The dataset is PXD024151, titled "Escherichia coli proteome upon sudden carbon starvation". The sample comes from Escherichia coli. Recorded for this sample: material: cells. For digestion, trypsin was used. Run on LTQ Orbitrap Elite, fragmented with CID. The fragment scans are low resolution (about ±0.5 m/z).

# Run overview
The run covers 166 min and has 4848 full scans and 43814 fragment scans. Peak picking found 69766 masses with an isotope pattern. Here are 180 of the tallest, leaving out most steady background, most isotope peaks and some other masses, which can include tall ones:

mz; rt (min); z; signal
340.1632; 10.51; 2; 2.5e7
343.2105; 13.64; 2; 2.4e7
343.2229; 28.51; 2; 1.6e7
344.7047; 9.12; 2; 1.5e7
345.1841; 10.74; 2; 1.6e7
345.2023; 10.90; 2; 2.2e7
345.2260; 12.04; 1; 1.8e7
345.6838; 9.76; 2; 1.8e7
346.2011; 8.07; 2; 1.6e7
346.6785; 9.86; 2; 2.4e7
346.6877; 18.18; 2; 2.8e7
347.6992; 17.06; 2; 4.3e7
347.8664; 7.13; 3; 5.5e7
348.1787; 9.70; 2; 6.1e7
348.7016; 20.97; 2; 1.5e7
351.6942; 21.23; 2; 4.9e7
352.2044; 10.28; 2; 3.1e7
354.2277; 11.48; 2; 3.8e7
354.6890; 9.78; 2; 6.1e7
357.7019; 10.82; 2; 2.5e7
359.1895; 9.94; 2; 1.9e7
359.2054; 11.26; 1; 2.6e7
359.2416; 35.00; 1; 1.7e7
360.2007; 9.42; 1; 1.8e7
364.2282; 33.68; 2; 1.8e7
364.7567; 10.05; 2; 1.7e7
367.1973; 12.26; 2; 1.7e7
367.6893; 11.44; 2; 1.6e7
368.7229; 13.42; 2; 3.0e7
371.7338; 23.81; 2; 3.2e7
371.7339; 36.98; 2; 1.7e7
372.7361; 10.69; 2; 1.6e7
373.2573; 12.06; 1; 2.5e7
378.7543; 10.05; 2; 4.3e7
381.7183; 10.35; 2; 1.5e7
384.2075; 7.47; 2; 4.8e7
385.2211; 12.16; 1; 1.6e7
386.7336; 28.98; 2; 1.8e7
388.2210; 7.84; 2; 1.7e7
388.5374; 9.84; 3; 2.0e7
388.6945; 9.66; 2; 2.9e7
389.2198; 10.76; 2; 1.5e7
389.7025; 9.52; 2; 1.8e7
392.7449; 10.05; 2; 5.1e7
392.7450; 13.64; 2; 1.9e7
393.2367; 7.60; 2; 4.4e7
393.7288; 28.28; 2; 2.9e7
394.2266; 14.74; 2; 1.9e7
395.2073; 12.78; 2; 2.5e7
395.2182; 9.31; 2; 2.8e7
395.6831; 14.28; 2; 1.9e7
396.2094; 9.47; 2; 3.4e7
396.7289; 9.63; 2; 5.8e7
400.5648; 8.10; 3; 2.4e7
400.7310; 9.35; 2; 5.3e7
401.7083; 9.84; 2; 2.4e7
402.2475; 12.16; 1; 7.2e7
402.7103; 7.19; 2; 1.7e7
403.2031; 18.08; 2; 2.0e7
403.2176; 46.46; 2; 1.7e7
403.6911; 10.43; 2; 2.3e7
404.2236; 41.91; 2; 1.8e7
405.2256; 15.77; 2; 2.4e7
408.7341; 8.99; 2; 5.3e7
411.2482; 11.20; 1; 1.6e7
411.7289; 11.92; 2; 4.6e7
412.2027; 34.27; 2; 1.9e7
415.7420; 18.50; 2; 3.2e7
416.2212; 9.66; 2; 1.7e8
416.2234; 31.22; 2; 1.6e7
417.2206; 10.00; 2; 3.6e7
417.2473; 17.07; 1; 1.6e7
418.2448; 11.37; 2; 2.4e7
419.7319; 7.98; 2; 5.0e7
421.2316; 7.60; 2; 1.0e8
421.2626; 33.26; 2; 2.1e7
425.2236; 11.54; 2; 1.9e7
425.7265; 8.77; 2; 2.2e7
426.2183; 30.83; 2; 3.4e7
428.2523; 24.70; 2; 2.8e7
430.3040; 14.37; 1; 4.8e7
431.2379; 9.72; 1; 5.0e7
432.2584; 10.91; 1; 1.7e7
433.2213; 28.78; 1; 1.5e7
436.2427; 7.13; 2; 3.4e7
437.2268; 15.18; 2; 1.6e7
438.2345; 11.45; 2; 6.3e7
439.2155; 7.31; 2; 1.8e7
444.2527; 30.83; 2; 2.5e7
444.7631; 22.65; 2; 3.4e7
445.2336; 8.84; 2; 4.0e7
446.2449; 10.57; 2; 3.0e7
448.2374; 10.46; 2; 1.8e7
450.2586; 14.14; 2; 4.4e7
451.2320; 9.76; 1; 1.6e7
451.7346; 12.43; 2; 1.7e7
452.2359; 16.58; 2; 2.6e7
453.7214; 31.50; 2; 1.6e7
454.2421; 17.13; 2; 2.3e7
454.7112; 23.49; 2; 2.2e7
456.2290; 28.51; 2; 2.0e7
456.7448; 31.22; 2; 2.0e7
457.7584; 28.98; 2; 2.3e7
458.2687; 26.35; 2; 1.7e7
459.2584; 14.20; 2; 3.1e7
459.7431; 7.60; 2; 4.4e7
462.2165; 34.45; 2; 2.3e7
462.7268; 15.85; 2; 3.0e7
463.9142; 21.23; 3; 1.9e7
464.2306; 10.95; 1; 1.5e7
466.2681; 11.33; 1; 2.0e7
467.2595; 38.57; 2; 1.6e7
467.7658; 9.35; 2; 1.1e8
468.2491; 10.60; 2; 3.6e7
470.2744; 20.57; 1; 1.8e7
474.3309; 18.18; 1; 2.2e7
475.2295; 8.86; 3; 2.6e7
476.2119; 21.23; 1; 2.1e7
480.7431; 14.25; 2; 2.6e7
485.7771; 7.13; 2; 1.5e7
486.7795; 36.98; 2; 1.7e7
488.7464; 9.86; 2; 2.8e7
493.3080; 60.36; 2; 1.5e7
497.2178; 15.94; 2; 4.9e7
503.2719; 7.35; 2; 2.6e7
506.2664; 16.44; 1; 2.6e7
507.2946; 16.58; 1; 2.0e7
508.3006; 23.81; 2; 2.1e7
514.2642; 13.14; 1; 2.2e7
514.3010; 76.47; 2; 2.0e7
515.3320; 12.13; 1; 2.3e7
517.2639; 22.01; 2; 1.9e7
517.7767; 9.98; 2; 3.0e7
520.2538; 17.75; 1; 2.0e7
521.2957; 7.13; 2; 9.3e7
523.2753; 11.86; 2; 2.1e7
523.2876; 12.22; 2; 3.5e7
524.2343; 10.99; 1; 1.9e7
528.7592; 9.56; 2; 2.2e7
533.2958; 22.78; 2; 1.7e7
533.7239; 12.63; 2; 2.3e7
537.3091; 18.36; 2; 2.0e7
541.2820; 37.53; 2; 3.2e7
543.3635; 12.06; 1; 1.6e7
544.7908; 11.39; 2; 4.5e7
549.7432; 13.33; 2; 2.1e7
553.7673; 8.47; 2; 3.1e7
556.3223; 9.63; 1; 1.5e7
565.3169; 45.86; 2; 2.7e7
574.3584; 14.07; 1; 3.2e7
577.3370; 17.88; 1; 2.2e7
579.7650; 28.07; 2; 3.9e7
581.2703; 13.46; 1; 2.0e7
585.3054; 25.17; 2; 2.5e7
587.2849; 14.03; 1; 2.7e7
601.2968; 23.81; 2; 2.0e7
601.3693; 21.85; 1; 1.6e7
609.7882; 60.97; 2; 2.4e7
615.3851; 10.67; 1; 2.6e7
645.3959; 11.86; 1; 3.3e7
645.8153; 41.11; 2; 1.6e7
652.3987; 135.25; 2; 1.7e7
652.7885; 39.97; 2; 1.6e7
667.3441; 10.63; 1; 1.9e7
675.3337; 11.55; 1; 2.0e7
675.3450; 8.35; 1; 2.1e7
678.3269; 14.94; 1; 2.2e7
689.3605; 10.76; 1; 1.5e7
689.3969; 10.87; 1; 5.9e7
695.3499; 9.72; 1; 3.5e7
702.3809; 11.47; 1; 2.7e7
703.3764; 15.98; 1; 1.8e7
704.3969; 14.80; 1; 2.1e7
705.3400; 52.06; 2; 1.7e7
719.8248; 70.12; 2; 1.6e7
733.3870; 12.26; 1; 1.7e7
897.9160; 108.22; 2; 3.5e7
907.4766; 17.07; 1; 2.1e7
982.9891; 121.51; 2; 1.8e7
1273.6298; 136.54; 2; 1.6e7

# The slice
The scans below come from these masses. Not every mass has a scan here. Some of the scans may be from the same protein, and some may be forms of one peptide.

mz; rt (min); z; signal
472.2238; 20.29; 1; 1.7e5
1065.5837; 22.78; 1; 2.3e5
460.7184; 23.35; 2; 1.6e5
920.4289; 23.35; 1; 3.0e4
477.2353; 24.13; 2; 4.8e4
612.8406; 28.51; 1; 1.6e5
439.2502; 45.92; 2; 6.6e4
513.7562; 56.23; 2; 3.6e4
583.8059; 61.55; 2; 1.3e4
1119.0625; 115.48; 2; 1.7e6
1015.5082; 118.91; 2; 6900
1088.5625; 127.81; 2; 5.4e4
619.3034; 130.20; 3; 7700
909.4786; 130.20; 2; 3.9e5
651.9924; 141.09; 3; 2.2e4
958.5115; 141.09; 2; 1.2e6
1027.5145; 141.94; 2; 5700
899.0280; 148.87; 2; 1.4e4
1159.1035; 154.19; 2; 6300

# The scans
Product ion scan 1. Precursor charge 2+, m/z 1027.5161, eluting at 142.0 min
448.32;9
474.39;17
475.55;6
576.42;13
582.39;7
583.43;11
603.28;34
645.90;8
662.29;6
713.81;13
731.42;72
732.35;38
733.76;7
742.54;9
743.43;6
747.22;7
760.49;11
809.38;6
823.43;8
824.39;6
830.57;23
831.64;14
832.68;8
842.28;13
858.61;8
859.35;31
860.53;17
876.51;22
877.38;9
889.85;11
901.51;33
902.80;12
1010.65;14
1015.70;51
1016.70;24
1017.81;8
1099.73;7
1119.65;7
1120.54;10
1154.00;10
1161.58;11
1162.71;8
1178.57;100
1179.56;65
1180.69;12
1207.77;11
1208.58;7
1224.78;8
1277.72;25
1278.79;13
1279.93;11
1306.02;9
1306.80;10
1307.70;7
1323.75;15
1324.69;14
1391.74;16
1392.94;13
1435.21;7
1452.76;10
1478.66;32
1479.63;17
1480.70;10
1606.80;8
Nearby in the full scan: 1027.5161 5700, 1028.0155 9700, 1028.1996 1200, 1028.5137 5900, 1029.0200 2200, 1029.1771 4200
Best candidate: LYGNQSNVYNAVQEWLR
Chance of being right: 99%
Protein: Membrane-bound lytic murein transglycosylase A (mltA, P0A936)
Ion assignments: b4 448.32 | y3 474.39 | y3+i 475.55 | b5 576.42 | y4 603.28 | y5 731.42 | y5+i 732.35 | b7-NH3 760.49 | y6 830.57 | y6+i 831.64 | b8-H2O 858.61 | b8-NH3 859.35 | b8-NH3+i 860.53 | b8 876.51 | b8+i 877.38 | y7 901.51 | y8 1015.70 | y8+i 1016.70 | y9-NH3 1161.58 | y9-NH3+i 1162.71 | y9 1178.57 | y9+i 1179.56 | b11 1224.78 | y10 1277.72 | y10+i 1278.79 | b12 1323.75 | b12+i 1324.69 | y11 1391.74 | y12 1478.66 | y12+i 1479.63 | y13 1606.80

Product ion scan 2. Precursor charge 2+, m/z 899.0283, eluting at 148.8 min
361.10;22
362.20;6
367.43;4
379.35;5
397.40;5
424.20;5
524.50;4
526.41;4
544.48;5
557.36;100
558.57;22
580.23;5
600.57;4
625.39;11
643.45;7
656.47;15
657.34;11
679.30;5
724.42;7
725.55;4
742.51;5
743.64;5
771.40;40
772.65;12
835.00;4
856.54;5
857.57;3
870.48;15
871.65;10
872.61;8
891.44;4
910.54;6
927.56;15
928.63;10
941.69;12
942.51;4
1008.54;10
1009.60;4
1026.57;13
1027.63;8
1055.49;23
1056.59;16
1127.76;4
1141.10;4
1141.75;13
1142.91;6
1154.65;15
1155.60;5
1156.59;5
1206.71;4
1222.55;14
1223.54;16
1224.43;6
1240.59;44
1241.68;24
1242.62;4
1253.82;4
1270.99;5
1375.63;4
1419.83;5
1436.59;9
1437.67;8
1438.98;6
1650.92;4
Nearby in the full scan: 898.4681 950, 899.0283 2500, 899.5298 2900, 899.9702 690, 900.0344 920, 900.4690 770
Best candidate: SILTEVVNAVDVPVTLK
Chance of being right: 99%
Protein: tRNA-dihydrouridine synthase B (dusB, P0ABT7)
Ion assignments: y3 361.10 | y3+i 362.20 | b4-H2O 397.40 | b5-H2O 526.41 | y5 557.36 | b6-H2O 625.39 | b6 643.45 | y6 656.47 | b7-H2O 724.42 | b7-H2O+i 725.55 | y7 771.40 | b8 856.54 | b8+i 857.57 | y8 870.48 | y8+i 871.65 | b9-NH3 910.54 | b9 927.56 | b9+i 928.63 | y9 941.69 | y9+i 942.51 | b10-H2O 1008.54 | b10 1026.57 | b10+i 1027.63 | y10 1055.49 | y10+i 1056.59 | b11 1141.75 | b11+i 1142.91 | y11 1154.65 | y11+i 1155.60 | b12-H2O 1222.55 | b12-NH3 1223.54 | b12-NH3+i 1224.43 | b12 1240.59 | b12+i 1241.68 | y12 1253.82 | b14-NH3 1419.83 | b14 1436.59 | b14+i 1437.67 | b16 1650.92

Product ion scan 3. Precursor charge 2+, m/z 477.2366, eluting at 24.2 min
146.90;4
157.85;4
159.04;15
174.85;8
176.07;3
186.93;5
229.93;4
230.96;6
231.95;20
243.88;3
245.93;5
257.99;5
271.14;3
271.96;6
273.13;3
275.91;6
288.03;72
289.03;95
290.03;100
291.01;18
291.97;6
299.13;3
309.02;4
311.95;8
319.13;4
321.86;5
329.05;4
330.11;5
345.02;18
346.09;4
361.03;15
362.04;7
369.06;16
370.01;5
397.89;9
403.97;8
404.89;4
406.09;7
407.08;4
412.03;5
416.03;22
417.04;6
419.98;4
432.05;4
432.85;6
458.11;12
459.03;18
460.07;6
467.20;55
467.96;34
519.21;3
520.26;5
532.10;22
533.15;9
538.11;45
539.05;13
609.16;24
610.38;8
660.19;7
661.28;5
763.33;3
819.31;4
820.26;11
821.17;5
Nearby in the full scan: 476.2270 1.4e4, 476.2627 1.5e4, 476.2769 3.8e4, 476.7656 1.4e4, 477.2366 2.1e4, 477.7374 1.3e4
Best candidate: TGWAPEHR
Chance of being right: 98%
Protein: tRNA-dihydrouridine synthase B (dusB, P0ABT7)
Ion assignments: y2 311.95 | b3 345.02 | b4 416.03 | b4+i 417.04 | y4 538.11 | y4+i 539.05 | y5 609.16

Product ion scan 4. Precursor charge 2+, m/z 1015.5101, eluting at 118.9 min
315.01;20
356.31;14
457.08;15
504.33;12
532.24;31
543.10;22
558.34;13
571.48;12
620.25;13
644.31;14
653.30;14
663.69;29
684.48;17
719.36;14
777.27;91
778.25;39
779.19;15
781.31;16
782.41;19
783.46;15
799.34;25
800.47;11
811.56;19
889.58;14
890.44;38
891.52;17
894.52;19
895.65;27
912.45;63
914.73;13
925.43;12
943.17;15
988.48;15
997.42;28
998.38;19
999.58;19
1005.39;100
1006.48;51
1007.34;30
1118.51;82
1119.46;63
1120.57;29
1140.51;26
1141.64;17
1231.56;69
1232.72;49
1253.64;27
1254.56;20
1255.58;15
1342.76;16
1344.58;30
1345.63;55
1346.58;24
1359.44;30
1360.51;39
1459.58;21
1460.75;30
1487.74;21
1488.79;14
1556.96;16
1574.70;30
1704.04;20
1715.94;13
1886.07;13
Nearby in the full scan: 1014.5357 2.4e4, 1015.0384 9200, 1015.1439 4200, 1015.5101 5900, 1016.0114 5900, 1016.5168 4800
Best candidate: INVESGAQIIDINMGC(+57.02)PAK
Chance of being right: 99%
Protein: tRNA-dihydrouridine synthase B (dusB, P0ABT7)
Ion assignments: y3 315.01 | y4-H2O 457.08 | y5 532.24 | b5 543.10 | b7-H2O 653.30 | y7 777.27 | y7+i 778.25 | b8-H2O 781.31 | b8-NH3 782.41 | b8 799.34 | b8+i 800.47 | y8 890.44 | y8+i 891.52 | b9 912.45 | y9 1005.39 | y10 1118.51 | y10+i 1119.46 | b11 1140.51 | b11+i 1141.64 | y11 1231.56 | y11+i 1232.72 | b12 1253.64 | b12+i 1254.56 | y14 1487.74 | y14+i 1488.79 | y15 1574.70

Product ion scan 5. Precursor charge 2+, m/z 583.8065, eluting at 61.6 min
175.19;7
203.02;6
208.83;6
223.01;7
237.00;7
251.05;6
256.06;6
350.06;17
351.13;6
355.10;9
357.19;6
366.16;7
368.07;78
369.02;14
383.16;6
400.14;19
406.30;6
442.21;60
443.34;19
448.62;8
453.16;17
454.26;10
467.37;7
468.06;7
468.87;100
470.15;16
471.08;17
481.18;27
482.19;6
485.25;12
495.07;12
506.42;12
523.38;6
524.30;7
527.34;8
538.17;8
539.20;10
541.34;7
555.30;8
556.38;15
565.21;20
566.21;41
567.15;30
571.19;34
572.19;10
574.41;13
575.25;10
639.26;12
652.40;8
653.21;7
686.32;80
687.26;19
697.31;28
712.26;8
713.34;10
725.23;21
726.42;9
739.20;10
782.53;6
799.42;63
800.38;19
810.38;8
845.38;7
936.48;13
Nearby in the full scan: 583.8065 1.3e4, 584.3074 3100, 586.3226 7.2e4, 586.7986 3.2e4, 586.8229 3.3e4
Best candidate: MVHIDEPGIR
Chance of being right: 99%
Protein: tRNA-dihydrouridine synthase B (dusB, P0ABT7)
Ion assignments: y1 175.19 | a2 203.02 | b3-H2O 350.06 | b3 368.07 | b3+i 369.02 | y7(2+) 400.14 | y4 442.21 | y4+i 443.34 | a4 453.16 | y8(2+) 468.87 | b4 481.18 | b4+i 482.19 | y5 571.19 | y5+i 572.19 | y6 686.32 | y6+i 687.26 | a6 697.31 | b6 725.23 | b6+i 726.42 | y7 799.42 | y7+i 800.38 | y8 936.48

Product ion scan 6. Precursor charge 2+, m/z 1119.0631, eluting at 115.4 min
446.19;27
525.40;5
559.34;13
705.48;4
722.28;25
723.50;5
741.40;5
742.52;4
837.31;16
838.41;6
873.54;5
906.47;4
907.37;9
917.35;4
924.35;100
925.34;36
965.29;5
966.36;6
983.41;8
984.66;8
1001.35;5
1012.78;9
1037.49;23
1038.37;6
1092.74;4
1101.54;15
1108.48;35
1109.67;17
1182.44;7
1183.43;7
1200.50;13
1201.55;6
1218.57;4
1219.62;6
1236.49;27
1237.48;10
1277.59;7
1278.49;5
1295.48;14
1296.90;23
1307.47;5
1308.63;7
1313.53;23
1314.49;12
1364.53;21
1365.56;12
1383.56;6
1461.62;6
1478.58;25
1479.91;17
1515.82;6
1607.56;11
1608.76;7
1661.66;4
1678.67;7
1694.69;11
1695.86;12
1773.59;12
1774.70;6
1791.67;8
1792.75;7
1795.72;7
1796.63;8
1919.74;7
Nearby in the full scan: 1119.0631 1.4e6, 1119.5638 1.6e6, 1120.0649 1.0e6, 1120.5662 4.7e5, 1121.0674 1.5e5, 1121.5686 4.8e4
Best candidate: VIGTATSENGAQAISDYLGANGK
Chance of being right: 99%
Protein: 3-oxoacyl-[acyl-carrier-protein] reductase FabG (fabG, P0AEK2)
Ion assignments: y5 446.19 | y6 559.34 | y7 722.28 | b8-H2O 741.40 | y8 837.31 | y8+i 838.41 | y9-H2O 906.47 | y9-NH3 907.37 | y9 924.35 | y9+i 925.34 | b11-H2O 983.41 | b11 1001.35 | y21(2+) 1012.78 | y10 1037.49 | y10+i 1038.37 | a12 1101.54 | y11 1108.48 | y11+i 1109.67 | b13-H2O 1182.44 | b13-NH3 1183.43 | b13 1200.50 | b13+i 1201.55 | y12-H2O 1218.57 | y12-NH3 1219.62 | y12 1236.49 | y12+i 1237.48 | b14-H2O 1295.48 | y13 1307.47 | b14 1313.53 | b14+i 1314.49 | y14 1364.53 | y14+i 1365.56 | b15-NH3 1383.56 | y15-NH3 1461.62 | y15 1478.58 | b16 1515.82 | y16 1607.56 | y16+i 1608.76 | b17-NH3 1661.66 | b17 1678.67 | y17 1694.69 | y17+i 1695.86 | b18 1791.67 | b18+i 1792.75 | y18 1795.72 | y18+i 1796.63 | b20 1919.74

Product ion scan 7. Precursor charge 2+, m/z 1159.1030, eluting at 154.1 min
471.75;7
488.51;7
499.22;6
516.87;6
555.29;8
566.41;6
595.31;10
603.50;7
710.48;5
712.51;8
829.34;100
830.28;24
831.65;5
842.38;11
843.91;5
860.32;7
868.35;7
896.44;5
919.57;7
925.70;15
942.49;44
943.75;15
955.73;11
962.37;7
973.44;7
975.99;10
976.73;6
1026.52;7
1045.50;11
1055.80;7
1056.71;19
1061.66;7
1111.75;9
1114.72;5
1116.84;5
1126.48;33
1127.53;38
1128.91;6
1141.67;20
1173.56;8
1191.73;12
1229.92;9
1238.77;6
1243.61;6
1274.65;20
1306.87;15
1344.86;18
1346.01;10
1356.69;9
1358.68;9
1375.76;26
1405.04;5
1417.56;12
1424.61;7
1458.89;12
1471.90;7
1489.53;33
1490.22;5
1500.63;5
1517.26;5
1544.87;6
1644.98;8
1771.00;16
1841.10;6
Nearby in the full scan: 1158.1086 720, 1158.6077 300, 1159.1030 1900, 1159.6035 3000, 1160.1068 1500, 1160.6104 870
Best candidate: SATGLDEDALAFALLPLAAAC(+57.02)AR
Chance of being right: 90%
Protein: Cytidine deaminase (cdd, P0ABF6)
Ion assignments: y8 829.34 | y8+i 830.28 | b9-H2O 842.38 | b9 860.32 | y9 942.49 | b10 973.44 | b11-H2O 1026.52 | y10 1055.80 | y11 1126.48 | b12-H2O 1173.56 | b12 1191.73 | y13 1344.86 | y13+i 1346.01 | b14 1375.76 | b19 1841.10

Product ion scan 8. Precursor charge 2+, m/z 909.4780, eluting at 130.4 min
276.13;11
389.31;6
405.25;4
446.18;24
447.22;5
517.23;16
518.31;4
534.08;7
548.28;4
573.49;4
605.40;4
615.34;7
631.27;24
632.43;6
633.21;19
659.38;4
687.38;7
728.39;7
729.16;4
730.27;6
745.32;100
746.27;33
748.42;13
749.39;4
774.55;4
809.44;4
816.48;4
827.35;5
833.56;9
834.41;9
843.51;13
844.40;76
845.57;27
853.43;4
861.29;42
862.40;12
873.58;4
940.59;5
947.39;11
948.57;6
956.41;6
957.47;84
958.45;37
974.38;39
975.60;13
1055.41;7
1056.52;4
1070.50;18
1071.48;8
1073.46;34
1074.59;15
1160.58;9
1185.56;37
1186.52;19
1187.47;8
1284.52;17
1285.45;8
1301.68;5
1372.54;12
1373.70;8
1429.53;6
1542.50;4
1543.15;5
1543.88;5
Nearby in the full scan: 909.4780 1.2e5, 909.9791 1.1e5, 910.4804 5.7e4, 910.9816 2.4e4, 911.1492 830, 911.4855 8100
Best candidate: AEFGEVDILVNNAGITR
Chance of being right: 99%
Protein: 3-oxoacyl-[acyl-carrier-protein] reductase FabG (fabG, P0AEK2)
Ion assignments: y2 276.13 | y3 389.31 | y4 446.18 | y4+i 447.22 | y5 517.23 | y5+i 518.31 | b5 534.08 | b6-H2O 615.34 | y6 631.27 | y6+i 632.43 | b6 633.21 | y7-NH3 728.39 | b7-H2O 730.27 | y7 745.32 | y7+i 746.27 | b7 748.42 | b7+i 749.39 | y15(2+) 809.44 | y8-NH3 827.35 | y8 844.40 | y8+i 845.57 | b8 861.29 | b8+i 862.40 | b9-H2O 956.41 | y9 957.47 | y9+i 958.45 | b9 974.38 | b10-H2O 1055.41 | b10-H2O+i 1056.52 | y10 1070.50 | y10+i 1071.48 | b10 1073.46 | b10+i 1074.59 | y11 1185.56 | y11+i 1186.52 | b11 1187.47 | b12-NH3 or y12 1284.52 | b12 1301.68 | b13 1372.54 | b13+i 1373.70 | b14 1429.53

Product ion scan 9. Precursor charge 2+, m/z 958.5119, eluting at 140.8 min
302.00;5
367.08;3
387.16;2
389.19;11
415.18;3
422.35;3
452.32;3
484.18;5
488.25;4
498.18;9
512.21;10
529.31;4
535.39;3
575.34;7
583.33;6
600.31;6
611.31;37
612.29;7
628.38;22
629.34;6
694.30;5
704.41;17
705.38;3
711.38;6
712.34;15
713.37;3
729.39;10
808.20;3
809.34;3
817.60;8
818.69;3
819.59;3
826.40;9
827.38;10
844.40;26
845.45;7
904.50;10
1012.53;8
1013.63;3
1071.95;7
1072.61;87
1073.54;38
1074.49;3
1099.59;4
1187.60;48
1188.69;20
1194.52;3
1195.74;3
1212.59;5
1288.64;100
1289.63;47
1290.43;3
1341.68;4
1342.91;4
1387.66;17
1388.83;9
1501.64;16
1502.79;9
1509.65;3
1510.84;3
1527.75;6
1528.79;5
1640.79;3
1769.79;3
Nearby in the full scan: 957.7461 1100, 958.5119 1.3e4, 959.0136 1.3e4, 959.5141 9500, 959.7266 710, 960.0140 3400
Best candidate: GLMLNVTDPASIESVLEK
Chance of being right: 99%
Protein: 3-oxoacyl-[acyl-carrier-protein] reductase FabG (fabG, P0AEK2)
Ion assignments: a4 387.16 | y3 389.19 | b4 415.18 | b5-NH3 512.21 | b5 529.31 | y5 575.34 | a6 600.31 | b6-NH3 611.31 | b6-NH3+i 612.29 | b6 628.38 | b6+i 629.34 | y13(2+) 694.30 | y6 704.41 | y6+i 705.38 | b7-H2O 711.38 | b7-NH3 712.34 | b7-NH3+i 713.37 | b7 729.39 | y7 817.60 | y7+i 818.69 | b8-H2O 826.40 | b8-NH3 827.38 | b8 844.40 | b8+i 845.45 | y8 904.50 | b10 1012.53 | b10+i 1013.63 | y10 1072.61 | y10+i 1073.54 | b11 1099.59 | y11 1187.60 | y11+i 1188.69 | b12-H2O 1194.52 | b12 1212.59 | y12 1288.64 | y12+i 1289.63 | b13 1341.68 | y13 1387.66 | y13+i 1388.83 | y14 1501.64 | y14+i 1502.79 | b15 1527.75 | b15+i 1528.79 | b16 1640.79 | b17 1769.79

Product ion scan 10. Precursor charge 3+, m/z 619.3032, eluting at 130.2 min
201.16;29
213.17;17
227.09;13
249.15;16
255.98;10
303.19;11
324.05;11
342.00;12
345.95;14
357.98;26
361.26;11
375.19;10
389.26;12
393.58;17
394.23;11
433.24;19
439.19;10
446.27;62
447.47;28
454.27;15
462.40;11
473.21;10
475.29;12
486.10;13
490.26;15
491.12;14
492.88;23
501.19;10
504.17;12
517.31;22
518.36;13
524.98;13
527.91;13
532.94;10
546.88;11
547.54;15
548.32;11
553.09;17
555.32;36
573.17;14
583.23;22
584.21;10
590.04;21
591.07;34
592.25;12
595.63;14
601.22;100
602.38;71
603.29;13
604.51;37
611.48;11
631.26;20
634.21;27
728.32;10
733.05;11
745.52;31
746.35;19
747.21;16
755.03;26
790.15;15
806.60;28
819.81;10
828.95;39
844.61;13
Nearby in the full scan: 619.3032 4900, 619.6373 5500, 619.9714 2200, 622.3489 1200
Against scan 8, this peptide measures about 37.95 Da heavier. Shared peaks include scan 8's y3, y4, y5, y6, y7 and y8.
Best candidate: AEFGEVDILVNNAGITR with a calcium ion in place of two protons (+37.947 Da) (unlocalised)
Chance of being right: 90%
Protein: 3-oxoacyl-[acyl-carrier-protein] reductase FabG (fabG, P0AEK2)
Ion assignments: b2 201.16 | y3 389.26 | y4 446.27 | y5 517.31 | b11-H2O(2+) 604.51 | y6 631.26 | y7 745.52 | y7+i 746.35 | y14(2+) 755.03 | y8 844.61

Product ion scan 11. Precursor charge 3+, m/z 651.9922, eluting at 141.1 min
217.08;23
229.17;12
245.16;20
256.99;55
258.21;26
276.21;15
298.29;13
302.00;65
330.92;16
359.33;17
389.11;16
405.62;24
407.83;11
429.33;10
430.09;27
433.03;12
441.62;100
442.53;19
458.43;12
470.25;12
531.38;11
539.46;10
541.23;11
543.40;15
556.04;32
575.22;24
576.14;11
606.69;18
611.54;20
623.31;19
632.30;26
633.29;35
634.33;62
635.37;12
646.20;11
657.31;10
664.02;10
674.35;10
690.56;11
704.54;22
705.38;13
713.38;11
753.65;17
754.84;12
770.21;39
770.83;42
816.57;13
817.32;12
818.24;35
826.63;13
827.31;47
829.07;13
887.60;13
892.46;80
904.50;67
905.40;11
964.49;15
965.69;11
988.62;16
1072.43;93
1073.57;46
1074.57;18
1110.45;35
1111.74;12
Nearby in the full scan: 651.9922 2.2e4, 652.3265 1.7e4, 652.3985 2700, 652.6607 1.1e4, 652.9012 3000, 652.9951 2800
Compared with scan 9, this peptide measures about 37.95 Da heavier. Recurring here: scan 9's y3, y5, y7 and y10. Shifted by that mass, divided by the ion's charge: that scan's y13(2+) to 713.38.
Best candidate: GLMLNVTDPASIESVLEK plus a calcium ion in place of two protons (+37.947 Da), site not determined
Chance of being right: 90%
Protein: 3-oxoacyl-[acyl-carrier-protein] reductase FabG (fabG, P0AEK2)
Ion assignments: y2 276.21 | b3 302.00 | y3 389.11 | y4-H2O 470.25 | y5 575.22 | y5+i 576.14 | precursor-H2O(3+) 646.20 | y12(2+) 664.02 | b13(2+) 690.56 | y13(2+) 713.38 | y14(2+) 770.83 | y7 817.32 | y15(2+) 827.31 | y16(2+) 892.46 | y8 or b17(2+) 904.50 | y10 1072.43 | y10+i 1073.57

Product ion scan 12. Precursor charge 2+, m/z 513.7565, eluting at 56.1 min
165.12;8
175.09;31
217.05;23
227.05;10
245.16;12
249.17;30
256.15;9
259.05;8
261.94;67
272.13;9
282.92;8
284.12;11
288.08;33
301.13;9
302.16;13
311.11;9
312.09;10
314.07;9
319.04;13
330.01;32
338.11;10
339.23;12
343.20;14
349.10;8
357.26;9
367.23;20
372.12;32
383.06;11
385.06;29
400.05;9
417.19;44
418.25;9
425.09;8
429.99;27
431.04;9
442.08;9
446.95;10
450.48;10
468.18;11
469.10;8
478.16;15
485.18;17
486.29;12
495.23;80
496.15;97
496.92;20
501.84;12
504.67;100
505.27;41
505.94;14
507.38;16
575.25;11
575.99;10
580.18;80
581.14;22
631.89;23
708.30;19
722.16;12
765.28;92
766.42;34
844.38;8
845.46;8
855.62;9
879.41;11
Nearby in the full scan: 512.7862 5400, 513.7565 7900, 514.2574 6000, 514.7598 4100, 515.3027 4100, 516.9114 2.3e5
Best candidate: FNGQYELR
Chance of being right: 99%
Protein: Membrane-bound lytic murein transglycosylase A (mltA, P0A936)
Ion assignments: y1 175.09 | b2 261.94 | y2 288.08 | b3-H2O 301.13 | b3 319.04 | y6(2+) 383.06 | y3 417.19 | y3+i 418.25 | precursor-H2O(2+) 504.67 | y4 580.18 | y4+i 581.14 | y5 708.30 | b6-NH3 722.16 | y6 765.28 | y6+i 766.42 | y7 879.41

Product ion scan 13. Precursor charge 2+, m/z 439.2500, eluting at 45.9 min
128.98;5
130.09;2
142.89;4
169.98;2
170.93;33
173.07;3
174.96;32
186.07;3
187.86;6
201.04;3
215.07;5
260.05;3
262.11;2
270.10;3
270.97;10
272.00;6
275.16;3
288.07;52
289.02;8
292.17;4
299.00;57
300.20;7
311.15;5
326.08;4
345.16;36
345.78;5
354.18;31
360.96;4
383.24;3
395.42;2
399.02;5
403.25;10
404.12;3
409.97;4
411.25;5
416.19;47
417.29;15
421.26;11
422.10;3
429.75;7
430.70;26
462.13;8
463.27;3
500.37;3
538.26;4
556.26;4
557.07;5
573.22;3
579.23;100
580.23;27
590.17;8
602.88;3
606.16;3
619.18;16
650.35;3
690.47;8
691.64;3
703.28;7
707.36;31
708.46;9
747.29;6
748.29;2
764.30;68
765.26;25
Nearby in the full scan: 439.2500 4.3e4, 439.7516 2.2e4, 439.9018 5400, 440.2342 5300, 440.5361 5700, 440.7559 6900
Best candidate: IGQYQLR
Chance of being right: 99%
Protein: tRNA-dihydrouridine synthase B (dusB, P0ABT7)
Ion assignments: b2 170.93 | y1 174.96 | y2-H2O 270.10 | a3 or y2-NH3 270.97 | y2 288.07 | b3 299.00 | y5(2+) 354.18 | y3 416.19 | y3+i 417.29 | b4 462.13 | b4+i 463.27 | b5-NH3 573.22 | y4 579.23 | y4+i 580.23 | b5 590.17 | b6 703.28 | y5 707.36 | y5+i 708.46 | y6-NH3 747.29 | y6-NH3+i 748.29 | y6 764.30 | y6+i 765.26

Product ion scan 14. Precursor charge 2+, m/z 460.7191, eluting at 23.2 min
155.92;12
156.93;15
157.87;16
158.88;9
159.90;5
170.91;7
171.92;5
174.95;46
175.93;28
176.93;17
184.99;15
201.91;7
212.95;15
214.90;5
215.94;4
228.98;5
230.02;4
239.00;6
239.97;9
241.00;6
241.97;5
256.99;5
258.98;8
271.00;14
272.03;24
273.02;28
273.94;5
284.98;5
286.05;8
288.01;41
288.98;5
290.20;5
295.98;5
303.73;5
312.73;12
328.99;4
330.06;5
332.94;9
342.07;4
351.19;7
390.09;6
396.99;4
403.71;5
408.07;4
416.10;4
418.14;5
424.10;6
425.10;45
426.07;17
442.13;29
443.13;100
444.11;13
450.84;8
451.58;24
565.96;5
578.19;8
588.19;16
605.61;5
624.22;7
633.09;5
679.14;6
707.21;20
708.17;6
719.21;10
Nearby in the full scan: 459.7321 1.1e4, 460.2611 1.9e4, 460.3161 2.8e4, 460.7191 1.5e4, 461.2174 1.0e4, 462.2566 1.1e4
Best candidate: NSMQGDIR
Chance of being right: 95%
Protein: 3-phosphoshikimate 1-carboxyvinyltransferase (aroA, P0A6D4)
Ion assignments: y1-H2O 156.93 | y1 174.95 | b2-NH3 184.99 | b2 201.91 | y2-NH3 271.00 | y2 288.01 | b3 332.94 | y4-H2O 442.13 | y4-NH3 or b4-H2O 443.13 | precursor-H2O(2+) 451.58 | y5 588.19 | b6 633.09 | y6 719.21

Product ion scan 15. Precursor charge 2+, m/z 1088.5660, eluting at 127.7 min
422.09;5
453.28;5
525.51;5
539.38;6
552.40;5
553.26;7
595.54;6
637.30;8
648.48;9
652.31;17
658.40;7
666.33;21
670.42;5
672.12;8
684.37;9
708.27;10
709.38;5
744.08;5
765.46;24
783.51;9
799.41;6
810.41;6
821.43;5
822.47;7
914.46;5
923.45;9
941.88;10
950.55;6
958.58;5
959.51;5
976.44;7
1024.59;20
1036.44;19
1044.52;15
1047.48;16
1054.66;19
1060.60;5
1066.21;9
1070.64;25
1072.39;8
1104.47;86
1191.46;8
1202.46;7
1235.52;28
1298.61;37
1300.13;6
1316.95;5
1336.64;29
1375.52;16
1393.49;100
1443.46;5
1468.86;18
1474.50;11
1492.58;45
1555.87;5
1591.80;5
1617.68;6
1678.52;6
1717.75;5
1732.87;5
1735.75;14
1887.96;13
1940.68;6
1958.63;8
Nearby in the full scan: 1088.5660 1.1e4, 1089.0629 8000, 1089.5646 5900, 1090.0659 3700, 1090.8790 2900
Best candidate: IITIGSVVGTMGN(-17.03)GGQANYAAAK
Chance of being right: 70%
Lower-ranked matches: something else (30%)
Protein: 3-oxoacyl-[acyl-carrier-protein] reductase FabG (fabG, P0AEK2), if the peptide is right
Ion assignments: y6 637.30 | b7-H2O 666.33 | b7 684.37 | y7 708.27 | y7+i 709.38 | b8-H2O 765.46 | b8 783.51 | b9-H2O 822.47 | b10-H2O 923.45 | y10 950.55 | a11 1044.52 | y11 1047.48 | b11-H2O 1054.66 | b11 1072.39 | y12 1104.47 | y13 1235.52 | y14 1336.64 | y15-H2O 1375.52 | y15 1393.49 | b16 1468.86 | y16-H2O 1474.50 | y16 1492.58 | y17 1591.80 | y19-H2O 1717.75 | y19 1735.75 | b20 1887.96

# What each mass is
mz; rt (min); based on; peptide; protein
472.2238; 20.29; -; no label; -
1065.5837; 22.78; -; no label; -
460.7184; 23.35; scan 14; NSMQGDIR; aroA
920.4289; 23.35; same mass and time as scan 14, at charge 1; NSMQGDIR; aroA
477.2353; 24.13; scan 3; TGWAPEHR; dusB
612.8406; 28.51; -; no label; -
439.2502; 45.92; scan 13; IGQYQLR; dusB
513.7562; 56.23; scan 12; FNGQYELR; mltA
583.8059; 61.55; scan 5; MVHIDEPGIR; dusB
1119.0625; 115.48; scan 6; VIGTATSENGAQAISDYLGANGK; fabG
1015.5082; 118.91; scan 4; INVESGAQIIDINMGC(+57.02)PAK; dusB
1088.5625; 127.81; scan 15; IITIGSVVGTMGN(-17.03)GGQANYAAAK (uncertain); fabG, if the peptide is right
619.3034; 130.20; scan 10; AEFGEVDILVNNAGITR with a calcium ion in place of two protons (+37.947 Da); the site is not settled; fabG
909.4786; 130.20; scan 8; AEFGEVDILVNNAGITR; fabG
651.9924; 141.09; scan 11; GLMLNVTDPASIESVLEK and a calcium ion in place of two protons (+37.947 Da), position not fixed by the fragments; fabG
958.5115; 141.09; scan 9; GLMLNVTDPASIESVLEK; fabG
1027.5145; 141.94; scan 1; LYGNQSNVYNAVQEWLR; mltA
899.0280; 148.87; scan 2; SILTEVVNAVDVPVTLK; dusB
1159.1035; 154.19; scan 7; SATGLDEDALAFALLPLAAAC(+57.02)AR; cdd

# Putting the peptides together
- Scans 1 and 12: 2 peptides of Membrane-bound lytic murein transglycosylase A (mltA, P0A936). These scans cover residues 73-89 and 304-311 of its 365 residues.
- Scans 2, 3, 4, 5 and 13: 5 peptides of tRNA-dihydrouridine synthase B (dusB, P0ABT7). These scans cover residues 3-9, 58-67, 85-103, 123-139 and 142-149 of its 321 residues.
- Scans 6, 8, 9, 10 and 11: 3 peptides of 3-oxoacyl-[acyl-carrier-protein] reductase FabG (fabG, P0AEK2). These scans cover residues 32-72 and 75-91 of its 244 residues. Scan 15 may belong here too.